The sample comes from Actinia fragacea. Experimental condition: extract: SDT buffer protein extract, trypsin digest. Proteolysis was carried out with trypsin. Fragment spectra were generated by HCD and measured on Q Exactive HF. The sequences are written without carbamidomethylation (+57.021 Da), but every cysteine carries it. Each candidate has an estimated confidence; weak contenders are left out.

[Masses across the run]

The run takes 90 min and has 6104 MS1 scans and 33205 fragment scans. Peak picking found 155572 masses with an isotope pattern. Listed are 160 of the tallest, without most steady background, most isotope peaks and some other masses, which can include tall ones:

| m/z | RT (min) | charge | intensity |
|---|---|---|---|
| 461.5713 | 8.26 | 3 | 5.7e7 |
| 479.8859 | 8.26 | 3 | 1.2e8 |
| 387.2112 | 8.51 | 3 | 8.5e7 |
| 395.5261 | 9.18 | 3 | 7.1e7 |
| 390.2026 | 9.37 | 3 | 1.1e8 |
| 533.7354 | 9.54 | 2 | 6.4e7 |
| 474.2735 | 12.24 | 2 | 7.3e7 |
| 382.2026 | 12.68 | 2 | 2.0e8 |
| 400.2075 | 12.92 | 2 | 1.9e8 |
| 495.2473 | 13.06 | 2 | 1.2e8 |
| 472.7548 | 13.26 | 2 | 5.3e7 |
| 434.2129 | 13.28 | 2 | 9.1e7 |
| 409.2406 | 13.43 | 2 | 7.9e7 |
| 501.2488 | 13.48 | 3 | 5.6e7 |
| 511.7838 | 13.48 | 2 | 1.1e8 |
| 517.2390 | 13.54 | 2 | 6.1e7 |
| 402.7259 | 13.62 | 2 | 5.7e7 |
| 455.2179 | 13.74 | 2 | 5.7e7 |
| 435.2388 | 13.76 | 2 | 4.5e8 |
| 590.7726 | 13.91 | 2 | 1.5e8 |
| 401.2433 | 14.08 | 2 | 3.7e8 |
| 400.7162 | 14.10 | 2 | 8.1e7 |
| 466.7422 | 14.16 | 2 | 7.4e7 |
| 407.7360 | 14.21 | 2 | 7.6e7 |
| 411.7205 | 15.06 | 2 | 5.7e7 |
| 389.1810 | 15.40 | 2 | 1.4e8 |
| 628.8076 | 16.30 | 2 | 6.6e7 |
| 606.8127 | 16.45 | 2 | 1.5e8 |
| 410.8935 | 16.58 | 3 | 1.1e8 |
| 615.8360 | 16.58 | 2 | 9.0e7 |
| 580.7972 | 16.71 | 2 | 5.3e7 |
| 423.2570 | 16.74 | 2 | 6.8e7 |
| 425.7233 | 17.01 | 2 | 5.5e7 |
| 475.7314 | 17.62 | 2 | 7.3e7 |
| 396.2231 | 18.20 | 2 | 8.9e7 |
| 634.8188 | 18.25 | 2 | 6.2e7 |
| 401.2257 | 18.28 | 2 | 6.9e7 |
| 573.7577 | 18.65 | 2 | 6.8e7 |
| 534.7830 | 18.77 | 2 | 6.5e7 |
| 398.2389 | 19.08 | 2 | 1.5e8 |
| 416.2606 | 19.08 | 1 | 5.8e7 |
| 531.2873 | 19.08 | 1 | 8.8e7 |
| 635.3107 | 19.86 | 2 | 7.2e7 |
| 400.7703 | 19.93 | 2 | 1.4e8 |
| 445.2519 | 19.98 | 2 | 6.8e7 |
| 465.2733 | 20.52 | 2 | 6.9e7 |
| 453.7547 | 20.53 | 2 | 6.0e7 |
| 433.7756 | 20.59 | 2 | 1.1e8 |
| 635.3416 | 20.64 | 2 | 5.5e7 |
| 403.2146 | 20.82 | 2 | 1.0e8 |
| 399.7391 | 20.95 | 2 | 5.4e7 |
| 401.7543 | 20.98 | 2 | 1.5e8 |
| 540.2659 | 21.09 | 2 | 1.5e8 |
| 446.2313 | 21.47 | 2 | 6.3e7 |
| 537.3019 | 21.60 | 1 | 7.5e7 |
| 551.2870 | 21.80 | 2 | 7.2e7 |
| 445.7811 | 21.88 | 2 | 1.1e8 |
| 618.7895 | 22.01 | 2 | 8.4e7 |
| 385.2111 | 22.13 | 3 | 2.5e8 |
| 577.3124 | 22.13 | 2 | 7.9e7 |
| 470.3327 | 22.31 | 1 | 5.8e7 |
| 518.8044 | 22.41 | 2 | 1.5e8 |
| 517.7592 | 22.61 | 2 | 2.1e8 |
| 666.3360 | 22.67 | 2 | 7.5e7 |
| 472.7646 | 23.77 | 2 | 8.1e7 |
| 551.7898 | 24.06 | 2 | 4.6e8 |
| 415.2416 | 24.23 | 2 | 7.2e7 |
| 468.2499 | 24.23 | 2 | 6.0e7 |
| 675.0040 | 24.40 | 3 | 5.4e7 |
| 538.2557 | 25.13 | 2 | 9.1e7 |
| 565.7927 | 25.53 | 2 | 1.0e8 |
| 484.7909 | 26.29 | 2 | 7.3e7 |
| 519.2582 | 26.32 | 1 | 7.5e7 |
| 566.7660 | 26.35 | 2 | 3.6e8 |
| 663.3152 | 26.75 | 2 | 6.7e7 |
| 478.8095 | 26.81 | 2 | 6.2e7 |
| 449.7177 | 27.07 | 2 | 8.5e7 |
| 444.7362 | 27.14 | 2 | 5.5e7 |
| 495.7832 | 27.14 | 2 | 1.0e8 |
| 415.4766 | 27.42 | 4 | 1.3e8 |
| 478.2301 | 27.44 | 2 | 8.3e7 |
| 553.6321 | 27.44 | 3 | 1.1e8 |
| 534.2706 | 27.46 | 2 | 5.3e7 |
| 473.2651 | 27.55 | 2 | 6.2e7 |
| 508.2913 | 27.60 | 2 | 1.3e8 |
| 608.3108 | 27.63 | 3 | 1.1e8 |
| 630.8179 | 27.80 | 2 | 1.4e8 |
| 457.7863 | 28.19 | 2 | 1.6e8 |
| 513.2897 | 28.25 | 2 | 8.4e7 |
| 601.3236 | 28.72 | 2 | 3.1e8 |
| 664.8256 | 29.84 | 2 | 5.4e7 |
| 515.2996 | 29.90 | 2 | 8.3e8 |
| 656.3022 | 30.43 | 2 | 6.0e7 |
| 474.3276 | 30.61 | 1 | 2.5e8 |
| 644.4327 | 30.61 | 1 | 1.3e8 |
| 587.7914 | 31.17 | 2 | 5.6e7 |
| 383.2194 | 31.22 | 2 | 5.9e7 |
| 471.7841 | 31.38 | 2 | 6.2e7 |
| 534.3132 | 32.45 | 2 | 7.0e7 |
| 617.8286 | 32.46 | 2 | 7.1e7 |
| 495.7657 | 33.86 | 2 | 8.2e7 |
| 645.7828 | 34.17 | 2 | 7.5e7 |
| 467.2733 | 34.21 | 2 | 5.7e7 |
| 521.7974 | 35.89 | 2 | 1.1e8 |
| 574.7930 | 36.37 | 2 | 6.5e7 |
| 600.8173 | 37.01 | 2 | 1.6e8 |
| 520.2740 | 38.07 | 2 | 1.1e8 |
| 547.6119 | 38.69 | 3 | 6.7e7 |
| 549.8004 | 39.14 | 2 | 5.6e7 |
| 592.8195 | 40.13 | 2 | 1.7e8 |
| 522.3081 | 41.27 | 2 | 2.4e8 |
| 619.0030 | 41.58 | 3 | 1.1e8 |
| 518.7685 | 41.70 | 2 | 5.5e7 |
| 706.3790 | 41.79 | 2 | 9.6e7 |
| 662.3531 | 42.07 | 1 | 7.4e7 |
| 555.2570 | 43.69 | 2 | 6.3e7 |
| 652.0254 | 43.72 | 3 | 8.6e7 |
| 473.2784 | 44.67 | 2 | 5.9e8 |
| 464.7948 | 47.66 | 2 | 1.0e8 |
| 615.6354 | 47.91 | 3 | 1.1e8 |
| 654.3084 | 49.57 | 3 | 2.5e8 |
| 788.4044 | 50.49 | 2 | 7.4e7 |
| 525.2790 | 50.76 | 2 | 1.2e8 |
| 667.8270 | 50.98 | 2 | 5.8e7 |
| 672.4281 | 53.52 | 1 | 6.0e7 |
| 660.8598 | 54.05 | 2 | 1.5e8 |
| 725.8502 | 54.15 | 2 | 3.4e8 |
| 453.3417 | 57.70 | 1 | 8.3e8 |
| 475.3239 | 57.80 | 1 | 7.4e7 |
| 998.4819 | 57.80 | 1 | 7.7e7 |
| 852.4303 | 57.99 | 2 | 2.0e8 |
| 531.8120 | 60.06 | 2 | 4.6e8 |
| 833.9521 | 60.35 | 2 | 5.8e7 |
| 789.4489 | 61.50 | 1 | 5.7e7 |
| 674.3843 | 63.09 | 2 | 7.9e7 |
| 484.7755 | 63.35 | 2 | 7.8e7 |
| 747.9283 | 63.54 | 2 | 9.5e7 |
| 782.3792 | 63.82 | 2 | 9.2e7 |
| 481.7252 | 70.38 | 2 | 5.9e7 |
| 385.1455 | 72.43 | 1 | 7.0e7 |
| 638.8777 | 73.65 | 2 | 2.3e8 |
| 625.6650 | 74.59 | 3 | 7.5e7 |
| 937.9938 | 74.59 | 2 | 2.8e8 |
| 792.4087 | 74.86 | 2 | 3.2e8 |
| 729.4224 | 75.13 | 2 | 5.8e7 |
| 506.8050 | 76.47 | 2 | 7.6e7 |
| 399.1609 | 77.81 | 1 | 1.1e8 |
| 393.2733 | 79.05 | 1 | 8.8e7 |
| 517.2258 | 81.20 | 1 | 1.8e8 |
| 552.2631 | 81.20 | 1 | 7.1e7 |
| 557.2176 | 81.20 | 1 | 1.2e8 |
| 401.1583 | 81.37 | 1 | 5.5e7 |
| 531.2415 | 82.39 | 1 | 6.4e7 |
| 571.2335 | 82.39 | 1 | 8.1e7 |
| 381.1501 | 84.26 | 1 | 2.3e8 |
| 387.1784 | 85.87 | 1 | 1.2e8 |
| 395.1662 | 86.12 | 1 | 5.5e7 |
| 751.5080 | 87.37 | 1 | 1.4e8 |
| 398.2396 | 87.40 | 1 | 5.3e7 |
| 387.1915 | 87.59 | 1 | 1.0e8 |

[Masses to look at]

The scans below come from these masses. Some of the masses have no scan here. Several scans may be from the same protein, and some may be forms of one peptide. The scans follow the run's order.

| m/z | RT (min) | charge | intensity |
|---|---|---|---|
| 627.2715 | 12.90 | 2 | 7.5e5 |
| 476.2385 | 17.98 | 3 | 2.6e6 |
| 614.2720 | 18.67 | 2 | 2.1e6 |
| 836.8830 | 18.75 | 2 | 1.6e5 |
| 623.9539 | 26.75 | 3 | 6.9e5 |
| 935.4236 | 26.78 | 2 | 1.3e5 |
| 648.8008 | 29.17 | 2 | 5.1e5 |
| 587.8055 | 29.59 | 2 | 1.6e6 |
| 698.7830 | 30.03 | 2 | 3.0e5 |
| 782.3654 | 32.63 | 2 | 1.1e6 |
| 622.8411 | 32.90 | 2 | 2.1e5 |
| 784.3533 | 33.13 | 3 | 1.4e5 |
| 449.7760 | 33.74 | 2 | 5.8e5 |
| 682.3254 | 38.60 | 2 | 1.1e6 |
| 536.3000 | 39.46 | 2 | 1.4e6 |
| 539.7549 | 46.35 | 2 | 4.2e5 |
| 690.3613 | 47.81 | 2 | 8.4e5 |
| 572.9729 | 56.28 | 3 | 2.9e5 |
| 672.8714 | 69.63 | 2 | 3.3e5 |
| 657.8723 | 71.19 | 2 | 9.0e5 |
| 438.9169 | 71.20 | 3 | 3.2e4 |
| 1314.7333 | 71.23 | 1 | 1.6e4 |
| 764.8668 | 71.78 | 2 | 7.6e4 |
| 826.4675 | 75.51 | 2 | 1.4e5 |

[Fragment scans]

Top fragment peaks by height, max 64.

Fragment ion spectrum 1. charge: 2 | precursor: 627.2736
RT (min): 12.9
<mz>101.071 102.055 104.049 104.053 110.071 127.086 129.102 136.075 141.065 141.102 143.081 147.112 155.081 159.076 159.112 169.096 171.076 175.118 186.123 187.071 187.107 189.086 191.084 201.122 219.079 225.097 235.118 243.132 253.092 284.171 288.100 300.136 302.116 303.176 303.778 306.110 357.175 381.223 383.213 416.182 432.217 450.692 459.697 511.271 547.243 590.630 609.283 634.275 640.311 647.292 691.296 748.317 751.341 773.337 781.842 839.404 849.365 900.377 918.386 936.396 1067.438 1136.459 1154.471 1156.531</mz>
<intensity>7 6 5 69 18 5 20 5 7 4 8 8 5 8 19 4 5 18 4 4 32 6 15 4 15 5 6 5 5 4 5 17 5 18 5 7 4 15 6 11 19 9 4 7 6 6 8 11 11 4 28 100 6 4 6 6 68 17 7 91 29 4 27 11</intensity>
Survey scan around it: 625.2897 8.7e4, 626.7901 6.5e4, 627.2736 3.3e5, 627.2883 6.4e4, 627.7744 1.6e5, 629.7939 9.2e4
Assignment: VSMSTGGSDEQR (confident)
From: Pericentriolar material 1 protein-like isoform X1 (LOC116292407, A0A6P8HI87, Actinia tenebrosa)
Marked peaks: 101.071 Q immonium, 102.055 E immonium, 104.053 M immonium, 141.065 internal TG-H2O, 159.076 internal TG, 159.112 a2, 169.096 b2-H2O, 171.076 internal ST-H2O, 175.118 y1, 187.107 b2, 189.086 internal ST, 191.084 internal SM-CO, 219.079 internal SM, 288.100 internal SMS-H2O, 300.136 b3-H2O, 303.176 y2, 306.110 internal SMS, 416.182 y8-H2O^2+, 432.217 y3, 459.697 y9-H2O^2+, 547.243 y4, 634.275 y5, 691.296 y6, 748.317 y7, 849.365 y8, 918.386 y9-H2O, 936.396 y9, 1067.438 y10, 1136.459 y11-H2O, 1154.471 y11

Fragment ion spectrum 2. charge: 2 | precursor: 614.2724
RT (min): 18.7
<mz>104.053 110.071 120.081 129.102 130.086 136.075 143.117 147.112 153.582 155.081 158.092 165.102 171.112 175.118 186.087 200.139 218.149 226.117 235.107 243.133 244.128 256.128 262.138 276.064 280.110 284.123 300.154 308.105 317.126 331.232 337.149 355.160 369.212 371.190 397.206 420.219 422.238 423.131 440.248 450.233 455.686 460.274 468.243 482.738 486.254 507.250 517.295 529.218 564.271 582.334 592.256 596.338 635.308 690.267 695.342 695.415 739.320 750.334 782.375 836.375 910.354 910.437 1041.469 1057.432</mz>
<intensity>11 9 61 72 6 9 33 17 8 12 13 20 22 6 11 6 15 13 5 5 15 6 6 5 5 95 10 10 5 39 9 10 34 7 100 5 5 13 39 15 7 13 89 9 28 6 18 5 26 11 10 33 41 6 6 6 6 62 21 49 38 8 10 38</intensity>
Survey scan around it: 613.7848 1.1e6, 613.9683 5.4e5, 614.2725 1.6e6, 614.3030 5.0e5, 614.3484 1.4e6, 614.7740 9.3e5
Assignment: AVFCDAGSSGTR (confident)
From: Ectonucleoside triphosphate diphosphohydrolase 1-like (LOC116307083, A0A6P8J528, Actinia tenebrosa)
Marked peaks: 120.081 F immonium, 143.117 a2, 158.092 y1-NH3, 171.112 b2, 175.118 y1, 420.219 y4, 423.131 internal FCD, 455.686 y9^2+, 507.250 y5, 529.218 y10^2+, 564.271 y6, 635.308 y7, 750.334 y8, 1057.432 y10

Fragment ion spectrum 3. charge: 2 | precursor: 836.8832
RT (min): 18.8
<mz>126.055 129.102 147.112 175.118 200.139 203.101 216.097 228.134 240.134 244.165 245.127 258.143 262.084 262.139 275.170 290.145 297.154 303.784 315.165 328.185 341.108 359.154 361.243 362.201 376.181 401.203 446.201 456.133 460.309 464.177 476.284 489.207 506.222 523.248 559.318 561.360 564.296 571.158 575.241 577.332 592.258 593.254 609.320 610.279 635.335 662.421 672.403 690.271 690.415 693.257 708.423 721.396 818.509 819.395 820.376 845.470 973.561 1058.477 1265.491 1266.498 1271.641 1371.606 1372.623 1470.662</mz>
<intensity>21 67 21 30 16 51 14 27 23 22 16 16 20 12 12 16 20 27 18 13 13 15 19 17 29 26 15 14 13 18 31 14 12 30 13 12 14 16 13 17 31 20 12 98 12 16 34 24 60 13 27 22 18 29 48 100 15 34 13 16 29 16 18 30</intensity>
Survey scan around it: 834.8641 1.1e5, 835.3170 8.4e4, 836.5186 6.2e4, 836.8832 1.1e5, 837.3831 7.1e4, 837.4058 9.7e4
Assignment: (-17.03)-QDNDDEKPLATTSQK (confident)
From: Pericentriolar material 1 protein-like isoform X1 (LOC116292407, A0A6P8HI87, Actinia tenebrosa)
Marked peaks: 129.102 y1-H2O, 147.112 y1, 258.143 y2-NH3, 275.170 y2, 341.108 b3, 362.201 y3, 456.133 b4, 564.296 y5, 571.158 b5, 609.320 y11^2+, 635.335 y6, 845.470 y8, 973.561 y9

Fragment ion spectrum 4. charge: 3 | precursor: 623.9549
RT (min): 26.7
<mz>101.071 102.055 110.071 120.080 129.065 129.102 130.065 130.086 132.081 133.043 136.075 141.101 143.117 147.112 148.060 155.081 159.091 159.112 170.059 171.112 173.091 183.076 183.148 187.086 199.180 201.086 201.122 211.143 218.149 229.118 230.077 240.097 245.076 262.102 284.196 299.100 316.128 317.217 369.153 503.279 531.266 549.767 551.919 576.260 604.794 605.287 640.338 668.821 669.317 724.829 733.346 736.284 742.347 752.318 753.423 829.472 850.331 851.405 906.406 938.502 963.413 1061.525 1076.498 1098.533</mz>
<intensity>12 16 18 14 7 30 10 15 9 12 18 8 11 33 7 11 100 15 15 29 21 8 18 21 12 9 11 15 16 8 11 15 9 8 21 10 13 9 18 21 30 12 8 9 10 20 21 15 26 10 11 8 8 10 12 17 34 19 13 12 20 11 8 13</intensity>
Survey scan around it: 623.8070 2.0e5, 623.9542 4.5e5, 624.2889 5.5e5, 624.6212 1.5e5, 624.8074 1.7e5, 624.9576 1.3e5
Assignment: EAWEQQCGQLHGEVAK (confident)
From: Pericentriolar material 1 protein-like isoform X1 (LOC116292407, A0A6P8HI87, Actinia tenebrosa)
Marked peaks: 101.071 Q immonium, 102.055 a1, 110.071 H immonium, 129.102 y1-H2O, 130.086 y1-NH3, 133.043 C(cam) immonium, 147.112 y1, 159.091 W immonium, 159.112 y3^2+, 173.091 a2, 183.076 b2-H2O, 201.086 b2, 201.122 y2-NH3, 218.149 y2, 229.118 internal EV, 316.128 internal WE, 317.217 y3, 369.153 b3-H2O, 503.279 y5, 549.767 y10^2+, 604.794 y11-H2O^2+, 605.287 y11-NH3^2+, 640.338 y6, 668.821 y12-H2O^2+, 669.317 y12-NH3^2+, 733.346 y13-H2O^2+, 742.347 y13^2+, 753.423 y7, 938.502 y9, 1098.533 y10
Probable co-eluting peptide: VALINCGADEGK/2 at m/z 623.81, with 171.112 b2, 284.196 b3, 576.260 y6, 850.331 y8, 963.413 y9, 1076.498 y10

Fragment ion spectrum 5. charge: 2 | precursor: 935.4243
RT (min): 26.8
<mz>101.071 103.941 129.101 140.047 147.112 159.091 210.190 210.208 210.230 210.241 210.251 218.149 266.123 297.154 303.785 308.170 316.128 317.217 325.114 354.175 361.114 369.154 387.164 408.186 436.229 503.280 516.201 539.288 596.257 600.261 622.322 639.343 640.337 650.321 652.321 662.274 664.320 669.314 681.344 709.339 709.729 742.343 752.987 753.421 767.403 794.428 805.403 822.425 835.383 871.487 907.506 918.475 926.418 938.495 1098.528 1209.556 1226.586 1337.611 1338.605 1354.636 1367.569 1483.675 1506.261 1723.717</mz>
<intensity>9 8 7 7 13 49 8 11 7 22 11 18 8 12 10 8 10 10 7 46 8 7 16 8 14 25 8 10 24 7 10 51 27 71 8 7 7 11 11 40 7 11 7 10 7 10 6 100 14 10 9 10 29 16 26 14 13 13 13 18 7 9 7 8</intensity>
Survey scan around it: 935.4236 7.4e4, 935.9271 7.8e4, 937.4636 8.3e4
Same neutral mass as scan 4, at another charge and at about the same time. Recurring here: scan 4's y2, y3, y5, y6, y7, y9, y10 and y13^2+.
Assignment: EAWEQQCGQLHGEVAK (confident)
From: Pericentriolar material 1 protein-like isoform X1 (LOC116292407, A0A6P8HI87, Actinia tenebrosa)
Marked peaks: 101.071 Q immonium, 129.101 y1-H2O, 147.112 y1, 159.091 W immonium, 218.149 y2, 308.170 internal LHG, 317.217 y3, 369.154 b3-H2O, 387.164 b3, 436.229 internal GQLH, 503.280 y5, 516.201 b4, 622.322 y6-H2O, 640.337 y6, 669.314 y12-NH3^2+, 742.343 y13^2+, 753.421 y7, 835.383 y14^2+, 926.418 precursor-H2O^2+, 938.495 y9, 1098.528 y10, 1209.556 y11-NH3, 1226.586 y11, 1337.611 y12-NH3, 1338.605 y12-NH3 iso1, 1354.636 y12, 1367.569 b11, 1483.675 y13, 1723.717 b15

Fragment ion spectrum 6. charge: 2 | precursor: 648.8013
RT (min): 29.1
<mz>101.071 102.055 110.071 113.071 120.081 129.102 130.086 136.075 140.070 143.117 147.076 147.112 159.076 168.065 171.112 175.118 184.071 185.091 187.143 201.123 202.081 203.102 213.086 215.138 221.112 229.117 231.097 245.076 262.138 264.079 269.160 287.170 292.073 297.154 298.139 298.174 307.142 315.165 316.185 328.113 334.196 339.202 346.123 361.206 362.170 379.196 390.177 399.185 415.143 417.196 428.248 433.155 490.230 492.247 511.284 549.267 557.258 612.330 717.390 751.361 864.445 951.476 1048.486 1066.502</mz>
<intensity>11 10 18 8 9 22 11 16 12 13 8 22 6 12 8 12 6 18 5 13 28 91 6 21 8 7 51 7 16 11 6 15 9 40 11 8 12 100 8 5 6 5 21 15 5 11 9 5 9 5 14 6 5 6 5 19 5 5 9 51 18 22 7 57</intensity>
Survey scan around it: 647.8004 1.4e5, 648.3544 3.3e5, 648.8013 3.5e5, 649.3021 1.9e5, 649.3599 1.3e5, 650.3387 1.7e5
Assignment: TEDSLTTGMVDK (confident)
From: Pericentriolar material 1 protein-like isoform X1 (LOC116292407, A0A6P8HI87, Actinia tenebrosa)
Marked peaks: 102.055 E immonium, 129.102 y1-H2O, 130.086 y1-NH3, 147.112 y1, 159.076 internal TG, 187.143 internal LT-CO, 201.123 internal SL, 203.102 a2, 213.086 b2-H2O, 215.138 internal LT, 231.097 b2, 245.076 internal ED, 262.138 y2, 298.174 internal LTT-H2O, 316.185 internal LTT, 328.113 b3-H2O, 346.123 b3, 361.206 y3, 415.143 b4-H2O, 417.196 internal DSLT, 433.155 b4, 492.247 y4, 549.267 y5, 751.361 y7, 864.445 y8, 951.476 y9, 1048.486 y10-H2O, 1066.502 y10

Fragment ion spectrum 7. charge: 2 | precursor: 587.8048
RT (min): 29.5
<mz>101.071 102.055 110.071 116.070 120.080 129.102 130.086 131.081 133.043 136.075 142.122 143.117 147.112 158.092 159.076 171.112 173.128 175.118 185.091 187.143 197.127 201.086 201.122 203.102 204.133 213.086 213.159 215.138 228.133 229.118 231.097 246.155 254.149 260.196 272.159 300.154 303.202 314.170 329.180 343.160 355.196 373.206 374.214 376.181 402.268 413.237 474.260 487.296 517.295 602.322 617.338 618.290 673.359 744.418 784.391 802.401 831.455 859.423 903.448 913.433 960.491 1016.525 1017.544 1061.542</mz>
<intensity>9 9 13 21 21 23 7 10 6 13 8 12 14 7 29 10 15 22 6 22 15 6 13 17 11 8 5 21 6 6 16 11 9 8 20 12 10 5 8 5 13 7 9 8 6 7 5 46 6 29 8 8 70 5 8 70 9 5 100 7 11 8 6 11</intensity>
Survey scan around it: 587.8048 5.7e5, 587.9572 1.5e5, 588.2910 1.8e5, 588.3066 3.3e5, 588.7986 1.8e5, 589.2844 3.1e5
Assignment: TGLTEADLQAR (confident)
From: Pericentriolar material 1 protein-like isoform X1 (LOC116292407, A0A6P8HI87, Actinia tenebrosa)
Marked peaks: 101.071 Q immonium, 102.055 E immonium, 131.081 a2, 143.117 internal GL-CO, 158.092 y1-NH3, 159.076 b2, 171.112 internal GL, 175.118 y1, 187.143 internal LT-CO, 197.127 internal LT-H2O, 201.086 internal EA, 201.122 internal DL-CO, 203.102 internal TE-CO, 213.086 internal TE-H2O, 215.138 internal LT, 229.118 internal DL, 231.097 internal TE, 246.155 y2, 254.149 b3-H2O, 272.159 b3, 300.154 internal ADL, 355.196 b4-H2O, 373.206 b4, 374.214 y3, 487.296 y4, 602.322 y5, 673.359 y6, 784.391 y7-H2O, 802.401 y7, 903.448 y8, 1016.525 y9

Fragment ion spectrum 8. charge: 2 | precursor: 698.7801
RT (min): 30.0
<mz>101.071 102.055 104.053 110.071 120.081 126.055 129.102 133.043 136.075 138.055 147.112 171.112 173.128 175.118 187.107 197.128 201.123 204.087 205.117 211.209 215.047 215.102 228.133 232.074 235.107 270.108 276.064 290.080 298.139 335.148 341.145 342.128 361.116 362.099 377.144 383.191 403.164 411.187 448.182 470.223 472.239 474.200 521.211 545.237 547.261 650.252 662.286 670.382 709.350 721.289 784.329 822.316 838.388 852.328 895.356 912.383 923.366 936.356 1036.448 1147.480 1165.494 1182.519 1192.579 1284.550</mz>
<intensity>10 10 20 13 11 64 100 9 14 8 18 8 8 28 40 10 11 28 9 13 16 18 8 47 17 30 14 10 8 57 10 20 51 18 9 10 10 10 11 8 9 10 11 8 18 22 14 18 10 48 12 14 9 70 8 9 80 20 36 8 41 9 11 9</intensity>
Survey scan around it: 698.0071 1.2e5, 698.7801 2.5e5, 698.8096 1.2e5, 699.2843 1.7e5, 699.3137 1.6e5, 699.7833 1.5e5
Assignment: ACELAMAEADCR (fairly confident)
From: RIB43A-like with coiled-coils protein 2 (LOC116306652, A0A6P8IYK8, Actinia tenebrosa)
Marked peaks: 102.055 E immonium, 104.053 M immonium, 133.043 C(cam) immonium, 175.118 y1, 232.074 b2, 276.064 internal DC, 290.080 internal CE, 335.148 y2, 361.116 b3, 403.164 internal CEL, 474.200 b4, 521.211 y4, 545.237 b5, 650.252 y5, 721.289 y6, 852.328 y7, 923.366 y8, 1036.448 y9, 1147.480 y10-H2O, 1165.494 y10

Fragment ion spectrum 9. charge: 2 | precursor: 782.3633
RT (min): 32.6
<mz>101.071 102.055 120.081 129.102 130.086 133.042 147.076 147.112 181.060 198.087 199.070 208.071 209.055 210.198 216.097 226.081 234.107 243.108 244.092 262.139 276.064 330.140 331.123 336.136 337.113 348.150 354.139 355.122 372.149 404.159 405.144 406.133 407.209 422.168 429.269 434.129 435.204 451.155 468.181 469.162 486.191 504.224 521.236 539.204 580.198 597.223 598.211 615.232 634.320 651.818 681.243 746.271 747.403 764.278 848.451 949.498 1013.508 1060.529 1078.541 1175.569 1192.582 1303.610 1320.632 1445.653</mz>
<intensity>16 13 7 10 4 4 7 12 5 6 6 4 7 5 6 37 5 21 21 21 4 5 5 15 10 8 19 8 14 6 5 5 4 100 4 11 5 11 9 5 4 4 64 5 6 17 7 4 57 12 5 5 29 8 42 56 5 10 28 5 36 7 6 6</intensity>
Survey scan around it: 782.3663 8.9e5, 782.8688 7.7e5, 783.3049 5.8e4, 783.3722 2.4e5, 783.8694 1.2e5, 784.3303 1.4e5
Assignment: unknown

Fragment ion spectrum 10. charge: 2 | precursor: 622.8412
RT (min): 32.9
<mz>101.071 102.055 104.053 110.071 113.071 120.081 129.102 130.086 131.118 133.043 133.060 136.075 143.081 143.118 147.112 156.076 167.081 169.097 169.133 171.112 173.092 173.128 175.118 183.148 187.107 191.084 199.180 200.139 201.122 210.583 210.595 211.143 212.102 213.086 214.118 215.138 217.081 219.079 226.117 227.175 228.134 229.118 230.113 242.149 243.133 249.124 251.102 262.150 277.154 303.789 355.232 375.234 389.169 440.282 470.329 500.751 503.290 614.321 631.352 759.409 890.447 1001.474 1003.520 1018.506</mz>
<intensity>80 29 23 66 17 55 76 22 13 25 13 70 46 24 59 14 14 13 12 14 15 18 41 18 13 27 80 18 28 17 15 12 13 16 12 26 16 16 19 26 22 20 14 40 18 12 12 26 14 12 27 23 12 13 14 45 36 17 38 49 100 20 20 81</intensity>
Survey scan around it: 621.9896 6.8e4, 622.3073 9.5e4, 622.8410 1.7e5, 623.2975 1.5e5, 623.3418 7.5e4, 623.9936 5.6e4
Assignment: LLQMQQQLSR (confident)
From: Pericentriolar material 1 protein-like isoform X1 (LOC116292407, A0A6P8HI87, Actinia tenebrosa)
Marked peaks: 101.071 Q immonium, 104.053 M immonium, 175.118 y1, 199.180 a2, 227.175 b2, 262.150 y2, 355.232 b3, 375.234 y3, 500.751 y8-H2O^2+, 503.290 y4, 631.352 y5, 759.409 y6, 890.447 y7, 1001.474 y8-NH3, 1018.506 y8

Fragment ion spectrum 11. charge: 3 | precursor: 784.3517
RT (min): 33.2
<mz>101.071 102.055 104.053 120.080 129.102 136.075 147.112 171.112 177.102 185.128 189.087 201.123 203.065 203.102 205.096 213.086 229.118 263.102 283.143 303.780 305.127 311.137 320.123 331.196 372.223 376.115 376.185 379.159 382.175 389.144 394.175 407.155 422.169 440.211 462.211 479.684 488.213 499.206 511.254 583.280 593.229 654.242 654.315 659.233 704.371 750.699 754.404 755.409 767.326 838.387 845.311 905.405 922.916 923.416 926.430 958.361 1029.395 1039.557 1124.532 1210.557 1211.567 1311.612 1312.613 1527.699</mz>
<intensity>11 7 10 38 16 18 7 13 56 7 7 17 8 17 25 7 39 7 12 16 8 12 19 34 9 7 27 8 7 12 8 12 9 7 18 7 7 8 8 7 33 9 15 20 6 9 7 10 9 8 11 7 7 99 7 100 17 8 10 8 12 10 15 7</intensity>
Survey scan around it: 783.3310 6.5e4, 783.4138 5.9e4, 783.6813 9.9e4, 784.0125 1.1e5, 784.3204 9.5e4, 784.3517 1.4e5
Assignment: GFDSVETSSQTSSLPGDAHDPSK with an M+2 precursor (leaning); alternatively GFDSVETSSQ(+0.98)TSSLPGDAHDPSK with an M+1 precursor (doubtful)
The 1 Da shift has two readings: isotope or deamidation.
From: Pericentriolar material 1 protein-like isoform X1 (LOC116292407, A0A6P8HI87, Actinia tenebrosa)
Marked peaks, taking the likeliest candidate: 101.071 Q immonium, 102.055 E immonium, 120.080 F immonium, 129.102 y1-H2O, 147.112 y1, 177.102 a2, 205.096 b2, 320.123 b3, 331.196 y3, 379.159 a4, 389.144 b4-H2O, 407.155 b4, 462.211 y9^2+, 488.213 b5-H2O, 583.280 y5, 593.229 internal PGDAHD, 654.315 y6, 905.405 y9-H2O, 923.416 y9, 1210.557 y12, 1211.567 y12 iso1, 1311.612 y13, 1312.613 y13 iso1

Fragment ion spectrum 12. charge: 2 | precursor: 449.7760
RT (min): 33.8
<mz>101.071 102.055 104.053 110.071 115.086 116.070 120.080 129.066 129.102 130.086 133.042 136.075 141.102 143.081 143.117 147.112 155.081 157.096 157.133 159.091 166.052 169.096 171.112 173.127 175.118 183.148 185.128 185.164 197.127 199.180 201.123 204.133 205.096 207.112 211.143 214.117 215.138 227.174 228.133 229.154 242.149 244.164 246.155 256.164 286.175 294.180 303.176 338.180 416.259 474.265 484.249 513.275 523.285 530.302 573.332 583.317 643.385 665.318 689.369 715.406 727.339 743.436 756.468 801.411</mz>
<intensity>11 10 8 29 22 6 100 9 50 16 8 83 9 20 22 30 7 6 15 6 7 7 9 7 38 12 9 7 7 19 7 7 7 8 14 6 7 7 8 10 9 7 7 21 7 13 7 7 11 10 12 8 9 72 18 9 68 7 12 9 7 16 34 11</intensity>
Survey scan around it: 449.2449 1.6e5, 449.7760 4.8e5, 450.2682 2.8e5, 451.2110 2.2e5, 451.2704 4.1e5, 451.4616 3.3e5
Assignment: AALLNLQR (confident)
From: Pericentriolar material 1 protein-like isoform X1 (LOC116292407, A0A6P8HI87, Actinia tenebrosa)
Marked peaks: 101.071 Q immonium, 115.086 a2, 143.081 b2, 175.118 y1, 256.164 b3, 303.176 y2, 416.259 y3, 513.275 y4-NH3, 530.302 y4, 643.385 y5, 756.468 y6

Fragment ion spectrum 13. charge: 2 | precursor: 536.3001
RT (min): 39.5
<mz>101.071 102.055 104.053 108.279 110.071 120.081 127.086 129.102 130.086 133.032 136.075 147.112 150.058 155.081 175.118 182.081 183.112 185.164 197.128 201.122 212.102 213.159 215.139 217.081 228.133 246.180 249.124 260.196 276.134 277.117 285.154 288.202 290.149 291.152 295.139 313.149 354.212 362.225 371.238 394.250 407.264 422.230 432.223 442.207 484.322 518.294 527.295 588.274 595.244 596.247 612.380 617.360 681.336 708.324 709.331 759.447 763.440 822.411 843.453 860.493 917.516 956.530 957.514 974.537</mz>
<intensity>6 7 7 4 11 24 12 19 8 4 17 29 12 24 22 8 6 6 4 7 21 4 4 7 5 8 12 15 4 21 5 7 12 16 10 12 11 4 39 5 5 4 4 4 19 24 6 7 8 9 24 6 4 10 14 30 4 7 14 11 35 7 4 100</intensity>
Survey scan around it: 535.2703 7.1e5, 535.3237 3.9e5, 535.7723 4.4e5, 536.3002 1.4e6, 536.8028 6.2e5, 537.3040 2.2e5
Assignment: PGGTFQIPVR (confident)
From: Pericentriolar material 1 protein-like isoform X1 (LOC116292407, A0A6P8HI87, Actinia tenebrosa)
Marked peaks: 101.071 Q immonium, 120.081 F immonium, 127.086 a2, 155.081 b2, 175.118 y1, 197.128 internal PV, 212.102 b3, 249.124 internal TF, 276.134 internal FQ, 285.154 a4, 295.139 b4-H2O, 313.149 b4, 354.212 y3-NH3, 371.238 y3, 442.207 b5-H2O, 484.322 y4, 527.295 precursor-H2O^2+, 588.274 b6, 612.380 y5, 759.447 y6, 860.493 y7, 917.516 y8, 956.530 y9-H2O, 957.514 y9-NH3, 974.537 y9

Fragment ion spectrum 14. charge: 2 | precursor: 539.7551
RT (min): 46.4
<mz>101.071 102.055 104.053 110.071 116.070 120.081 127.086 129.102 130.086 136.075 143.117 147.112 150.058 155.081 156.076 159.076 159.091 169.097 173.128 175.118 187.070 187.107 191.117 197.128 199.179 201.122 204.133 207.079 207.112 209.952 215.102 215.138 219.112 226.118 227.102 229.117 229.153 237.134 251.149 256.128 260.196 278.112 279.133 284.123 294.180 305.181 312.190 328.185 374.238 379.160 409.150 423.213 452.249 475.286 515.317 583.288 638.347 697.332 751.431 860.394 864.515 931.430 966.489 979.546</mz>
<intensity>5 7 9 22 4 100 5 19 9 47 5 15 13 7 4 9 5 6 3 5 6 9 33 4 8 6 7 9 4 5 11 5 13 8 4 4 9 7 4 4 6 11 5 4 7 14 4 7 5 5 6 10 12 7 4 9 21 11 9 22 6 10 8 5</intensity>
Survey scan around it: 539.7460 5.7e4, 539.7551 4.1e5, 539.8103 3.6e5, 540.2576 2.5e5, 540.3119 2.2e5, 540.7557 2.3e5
Assignment: no peptide assigned

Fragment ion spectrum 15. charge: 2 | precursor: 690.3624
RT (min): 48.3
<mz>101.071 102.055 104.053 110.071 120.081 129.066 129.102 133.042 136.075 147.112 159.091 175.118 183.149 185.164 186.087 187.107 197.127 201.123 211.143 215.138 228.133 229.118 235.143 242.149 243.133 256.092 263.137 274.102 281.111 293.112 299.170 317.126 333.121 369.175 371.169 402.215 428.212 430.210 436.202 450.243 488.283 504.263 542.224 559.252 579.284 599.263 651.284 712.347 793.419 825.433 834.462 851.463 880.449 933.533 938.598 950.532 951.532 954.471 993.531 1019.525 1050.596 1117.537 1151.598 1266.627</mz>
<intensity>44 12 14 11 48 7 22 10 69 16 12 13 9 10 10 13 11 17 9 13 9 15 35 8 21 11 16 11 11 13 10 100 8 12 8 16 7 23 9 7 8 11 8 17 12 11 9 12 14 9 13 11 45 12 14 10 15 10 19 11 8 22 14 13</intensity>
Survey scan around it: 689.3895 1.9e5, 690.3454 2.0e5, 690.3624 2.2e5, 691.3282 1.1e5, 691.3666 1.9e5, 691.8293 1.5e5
Assignment: IDGTLSTIEFQR (confident)
From: Charged multivesicular body protein 4b-like (LOC116300389, A0A6P8IEC3, Actinia tenebrosa)
Marked peaks: 101.071 Q immonium, 102.055 E immonium, 120.081 F immonium, 175.118 y1, 201.123 a2, 229.118 b2, 256.092 internal DGT-H2O, 274.102 internal DGT, 369.175 b4-H2O, 450.243 y3, 579.284 y4, 793.419 y6, 880.449 y7, 993.531 y8, 1151.598 y10, 1266.627 y11

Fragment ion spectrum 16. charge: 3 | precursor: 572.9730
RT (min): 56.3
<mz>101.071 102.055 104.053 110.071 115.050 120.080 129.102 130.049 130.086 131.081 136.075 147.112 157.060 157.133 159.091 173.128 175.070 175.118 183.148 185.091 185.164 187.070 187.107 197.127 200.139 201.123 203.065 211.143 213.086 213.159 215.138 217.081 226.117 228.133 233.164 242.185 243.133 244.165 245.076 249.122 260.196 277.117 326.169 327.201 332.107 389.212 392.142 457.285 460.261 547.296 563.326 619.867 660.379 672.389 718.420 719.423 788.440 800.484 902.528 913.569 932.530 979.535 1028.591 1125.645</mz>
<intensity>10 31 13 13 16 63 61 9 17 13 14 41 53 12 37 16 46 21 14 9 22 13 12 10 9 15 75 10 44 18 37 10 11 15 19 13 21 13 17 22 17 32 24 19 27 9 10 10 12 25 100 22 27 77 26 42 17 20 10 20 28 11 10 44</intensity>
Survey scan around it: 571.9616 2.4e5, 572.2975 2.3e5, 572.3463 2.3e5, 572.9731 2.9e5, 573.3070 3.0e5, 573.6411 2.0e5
Assignment: SDEFLPDIKPESVLK (confident)
From: Uncharacterized protein LOC116292547 isoform X1 (LOC116292547, A0A6P8HLD4, Actinia tenebrosa)
Marked peaks: 102.055 E immonium, 120.080 F immonium, 129.102 y1-H2O, 130.086 y1-NH3, 147.112 y1, 175.070 a2, 183.148 internal LP-CO, 185.091 internal PD-CO, 185.164 internal VL-CO, 187.107 internal SV, 203.065 b2, 211.143 internal LP, 213.086 internal PD, 213.159 internal VL, 215.138 y4-NH3^2+, 217.081 internal ES, 242.185 y2-H2O, 245.076 internal DE, 249.122 internal EF-CO, 260.196 y2, 277.117 internal EF, 326.169 internal LPD, 332.107 b3, 392.142 internal DEF, 457.285 y8^2+, 563.326 y10^2+, 619.867 y11^2+, 672.389 y6, 800.484 y7, 913.569 y8, 1028.591 y9, 1125.645 y10

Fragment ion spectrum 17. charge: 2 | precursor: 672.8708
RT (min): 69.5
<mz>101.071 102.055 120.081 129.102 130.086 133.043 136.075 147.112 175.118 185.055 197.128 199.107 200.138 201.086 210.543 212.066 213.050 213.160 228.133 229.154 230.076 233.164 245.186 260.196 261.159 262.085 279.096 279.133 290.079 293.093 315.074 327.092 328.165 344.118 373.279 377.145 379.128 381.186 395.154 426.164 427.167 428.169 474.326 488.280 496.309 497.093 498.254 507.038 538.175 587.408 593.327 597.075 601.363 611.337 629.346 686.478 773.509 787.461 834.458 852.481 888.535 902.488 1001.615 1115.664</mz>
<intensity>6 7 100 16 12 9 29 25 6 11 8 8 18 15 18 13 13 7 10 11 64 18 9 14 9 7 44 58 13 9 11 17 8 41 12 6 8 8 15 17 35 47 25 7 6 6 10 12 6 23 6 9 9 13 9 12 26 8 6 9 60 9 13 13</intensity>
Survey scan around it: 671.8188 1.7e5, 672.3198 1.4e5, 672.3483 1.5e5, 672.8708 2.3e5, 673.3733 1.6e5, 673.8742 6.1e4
Assignment: DNNLDSVITLIK (confident)
From: type I protein arginine methyltransferase (LOC116297271, A0A6P8I9K1, Actinia tenebrosa)
Marked peaks: 129.102 y1-H2O, 130.086 y1-NH3, 147.112 y1, 212.066 b2-H2O, 213.050 b2-NH3, 230.076 b2, 260.196 y2, 327.092 b3-NH3, 344.118 b3, 373.279 y3, 474.326 y4, 587.408 y5, 686.478 y6, 773.509 y7, 888.535 y8, 1001.615 y9, 1115.664 y10

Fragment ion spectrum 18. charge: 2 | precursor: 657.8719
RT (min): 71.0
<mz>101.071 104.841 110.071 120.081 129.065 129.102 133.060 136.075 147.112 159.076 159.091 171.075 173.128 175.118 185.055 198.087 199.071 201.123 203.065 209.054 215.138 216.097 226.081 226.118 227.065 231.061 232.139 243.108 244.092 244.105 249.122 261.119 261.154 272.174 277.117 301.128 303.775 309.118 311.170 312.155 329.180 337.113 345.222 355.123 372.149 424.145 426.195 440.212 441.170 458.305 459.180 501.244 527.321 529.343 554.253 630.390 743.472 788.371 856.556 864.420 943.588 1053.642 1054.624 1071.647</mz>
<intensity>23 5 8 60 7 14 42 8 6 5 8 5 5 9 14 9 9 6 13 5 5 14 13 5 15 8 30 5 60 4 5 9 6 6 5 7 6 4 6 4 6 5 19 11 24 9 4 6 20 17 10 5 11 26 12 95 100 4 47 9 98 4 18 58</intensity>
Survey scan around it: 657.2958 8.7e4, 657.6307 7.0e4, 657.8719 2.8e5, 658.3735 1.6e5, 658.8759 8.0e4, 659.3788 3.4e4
Assignment: DQQSLITALIGR (confident)
From: Pericentriolar material 1 protein-like isoform X1 (LOC116292407, A0A6P8HI87, Actinia tenebrosa)
Marked peaks: 101.071 Q immonium, 173.128 internal SL-CO, 175.118 y1, 201.123 internal SL, 215.138 internal IT, 216.097 a2, 226.081 b2-H2O, 227.065 b2-NH3, 232.139 y2, 244.092 b2, 311.170 internal QSL-H2O, 329.180 internal QSL, 345.222 y3, 355.123 b3-NH3, 372.149 b3, 441.170 b4-H2O, 458.305 y4, 459.180 b4, 527.321 y10-H2O^2+, 529.343 y5, 554.253 b5-H2O, 630.390 y6, 743.472 y7, 856.556 y8, 943.588 y9, 1053.642 y10-H2O, 1054.624 y10-NH3, 1071.647 y10

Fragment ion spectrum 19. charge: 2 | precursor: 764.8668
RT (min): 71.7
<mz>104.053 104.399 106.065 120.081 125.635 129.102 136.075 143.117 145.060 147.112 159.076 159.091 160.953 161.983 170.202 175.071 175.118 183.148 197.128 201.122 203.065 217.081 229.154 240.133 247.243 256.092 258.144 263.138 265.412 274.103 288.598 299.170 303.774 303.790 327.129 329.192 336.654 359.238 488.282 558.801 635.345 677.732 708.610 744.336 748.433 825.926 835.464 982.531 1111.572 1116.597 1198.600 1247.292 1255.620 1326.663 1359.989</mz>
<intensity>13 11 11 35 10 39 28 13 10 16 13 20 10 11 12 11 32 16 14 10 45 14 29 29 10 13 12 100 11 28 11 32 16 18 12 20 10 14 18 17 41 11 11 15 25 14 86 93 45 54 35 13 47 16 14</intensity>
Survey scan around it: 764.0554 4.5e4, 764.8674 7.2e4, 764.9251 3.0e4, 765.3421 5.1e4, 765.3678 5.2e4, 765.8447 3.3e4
Assignment: SDAGSEFSLFEALR (confident)
From: Pericentriolar material 1 protein-like isoform X1 (LOC116292407, A0A6P8HI87, Actinia tenebrosa)
Marked peaks: 120.081 F immonium, 145.060 internal GS, 175.071 a2, 175.118 y1, 201.122 internal SL, 203.065 b2, 217.081 internal SE, 256.092 b3-H2O, 274.103 b3, 359.238 y3, 488.282 y4, 635.345 y5, 748.433 y6, 835.464 y7, 982.531 y8, 1111.572 y9, 1198.600 y10, 1255.620 y11, 1326.663 y12

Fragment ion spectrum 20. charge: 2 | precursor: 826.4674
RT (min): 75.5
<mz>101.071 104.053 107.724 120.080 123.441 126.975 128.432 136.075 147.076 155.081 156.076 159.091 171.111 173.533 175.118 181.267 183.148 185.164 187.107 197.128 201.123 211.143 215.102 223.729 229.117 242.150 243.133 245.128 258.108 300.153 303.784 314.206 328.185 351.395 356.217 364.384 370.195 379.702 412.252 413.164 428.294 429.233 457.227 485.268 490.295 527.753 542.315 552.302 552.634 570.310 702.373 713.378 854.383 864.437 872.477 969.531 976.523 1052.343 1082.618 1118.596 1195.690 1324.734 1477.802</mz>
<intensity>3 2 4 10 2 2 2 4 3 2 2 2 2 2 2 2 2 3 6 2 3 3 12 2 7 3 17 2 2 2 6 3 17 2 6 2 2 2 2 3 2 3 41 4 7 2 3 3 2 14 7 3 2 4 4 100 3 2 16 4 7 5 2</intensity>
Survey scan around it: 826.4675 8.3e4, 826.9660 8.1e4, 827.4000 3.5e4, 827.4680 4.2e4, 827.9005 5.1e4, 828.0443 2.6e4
Assignment: DVIEIIPGLPDLTTR (confident)
From: Uncharacterized protein LOC116292547 isoform X1 (LOC116292547, A0A6P8HLD4, Actinia tenebrosa)
Marked peaks: 155.081 internal PG, 171.111 internal GL, 175.118 y1, 183.148 internal IP-CO, 187.107 a2, 201.123 internal DL-CO, 211.143 internal IP, 215.102 b2, 229.117 internal DL, 243.133 internal IE, 328.185 b3, 356.217 internal IEI, 429.233 a4, 457.227 b4, 485.268 y9^2+, 490.295 y4, 542.315 a5, 552.302 b5-H2O, 570.310 b5, 702.373 y6, 872.477 y8, 969.531 y9, 1082.618 y10, 1195.690 y11, 1324.734 y12, 1477.802 b14

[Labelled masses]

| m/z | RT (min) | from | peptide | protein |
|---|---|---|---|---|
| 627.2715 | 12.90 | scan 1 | VSMSTGGSDEQR | Pericentriolar material 1 protein-like isoform X1 (A0A6P8HI87) |
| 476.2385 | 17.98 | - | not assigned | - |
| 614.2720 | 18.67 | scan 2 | AVFCDAGSSGTR | Ectonucleoside triphosphate diphosphohydrolase 1-like (A0A6P8J528) |
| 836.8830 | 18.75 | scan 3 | (-17.03)-QDNDDEKPLATTSQK | Pericentriolar material 1 protein-like isoform X1 (A0A6P8HI87) |
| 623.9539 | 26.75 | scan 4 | EAWEQQCGQLHGEVAK | Pericentriolar material 1 protein-like isoform X1 (A0A6P8HI87) |
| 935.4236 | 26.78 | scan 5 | EAWEQQCGQLHGEVAK | Pericentriolar material 1 protein-like isoform X1 (A0A6P8HI87) |
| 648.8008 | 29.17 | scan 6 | TEDSLTTGMVDK | Pericentriolar material 1 protein-like isoform X1 (A0A6P8HI87) |
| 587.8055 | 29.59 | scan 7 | TGLTEADLQAR | Pericentriolar material 1 protein-like isoform X1 (A0A6P8HI87) |
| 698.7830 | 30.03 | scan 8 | ACELAMAEADCR | RIB43A-like with coiled-coils protein 2 (A0A6P8IYK8) |
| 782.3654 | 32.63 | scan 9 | not assigned | - |
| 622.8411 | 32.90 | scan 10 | LLQMQQQLSR | Pericentriolar material 1 protein-like isoform X1 (A0A6P8HI87) |
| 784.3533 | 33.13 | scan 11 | GFDSVETSSQTSSLPGDAHDPSK with an M+2 precursor (uncertain) | Pericentriolar material 1 protein-like isoform X1 (A0A6P8HI87) |
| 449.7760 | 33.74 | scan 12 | AALLNLQR | Pericentriolar material 1 protein-like isoform X1 (A0A6P8HI87) |
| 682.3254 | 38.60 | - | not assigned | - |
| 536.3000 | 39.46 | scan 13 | PGGTFQIPVR | Pericentriolar material 1 protein-like isoform X1 (A0A6P8HI87) |
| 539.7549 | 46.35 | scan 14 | not assigned | - |
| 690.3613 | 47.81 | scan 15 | IDGTLSTIEFQR | Charged multivesicular body protein 4b-like (A0A6P8IEC3) |
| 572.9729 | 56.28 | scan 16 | SDEFLPDIKPESVLK | Uncharacterized protein LOC116292547 isoform X1 (A0A6P8HLD4) |
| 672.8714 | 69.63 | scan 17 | DNNLDSVITLIK | type I protein arginine methyltransferase (A0A6P8I9K1) |
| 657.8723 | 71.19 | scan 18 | DQQSLITALIGR | Pericentriolar material 1 protein-like isoform X1 (A0A6P8HI87) |
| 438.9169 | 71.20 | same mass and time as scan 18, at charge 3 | DQQSLITALIGR | Pericentriolar material 1 protein-like isoform X1 (A0A6P8HI87) |
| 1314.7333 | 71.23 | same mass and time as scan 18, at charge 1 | DQQSLITALIGR | Pericentriolar material 1 protein-like isoform X1 (A0A6P8HI87) |
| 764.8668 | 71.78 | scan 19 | SDAGSEFSLFEALR | Pericentriolar material 1 protein-like isoform X1 (A0A6P8HI87) |
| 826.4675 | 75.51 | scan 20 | DVIEIIPGLPDLTTR | Uncharacterized protein LOC116292547 isoform X1 (A0A6P8HLD4) |

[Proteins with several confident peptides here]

- Scans 1, 3, 4, 5, 6, 7, 10, 11, 12, 13, 18 and 19: 11 peptides of Pericentriolar material 1 protein-like isoform X1 (LOC116292407, A0A6P8HI87, Actinia tenebrosa). These scans cover residues 186-195, 241-252, 347-354, 535-549, 864-873, 1176-1191, 1202-1213, 1553-1575, 1585-1598, 1651-1662 and 2199-2209 of its 2258 residues.
- Scans 16 and 20: 2 peptides of Uncharacterized protein LOC116292547 isoform X1 (LOC116292547, A0A6P8HLD4, Actinia tenebrosa). These scans cover residues 28-42 and 523-537 of its 1826 residues.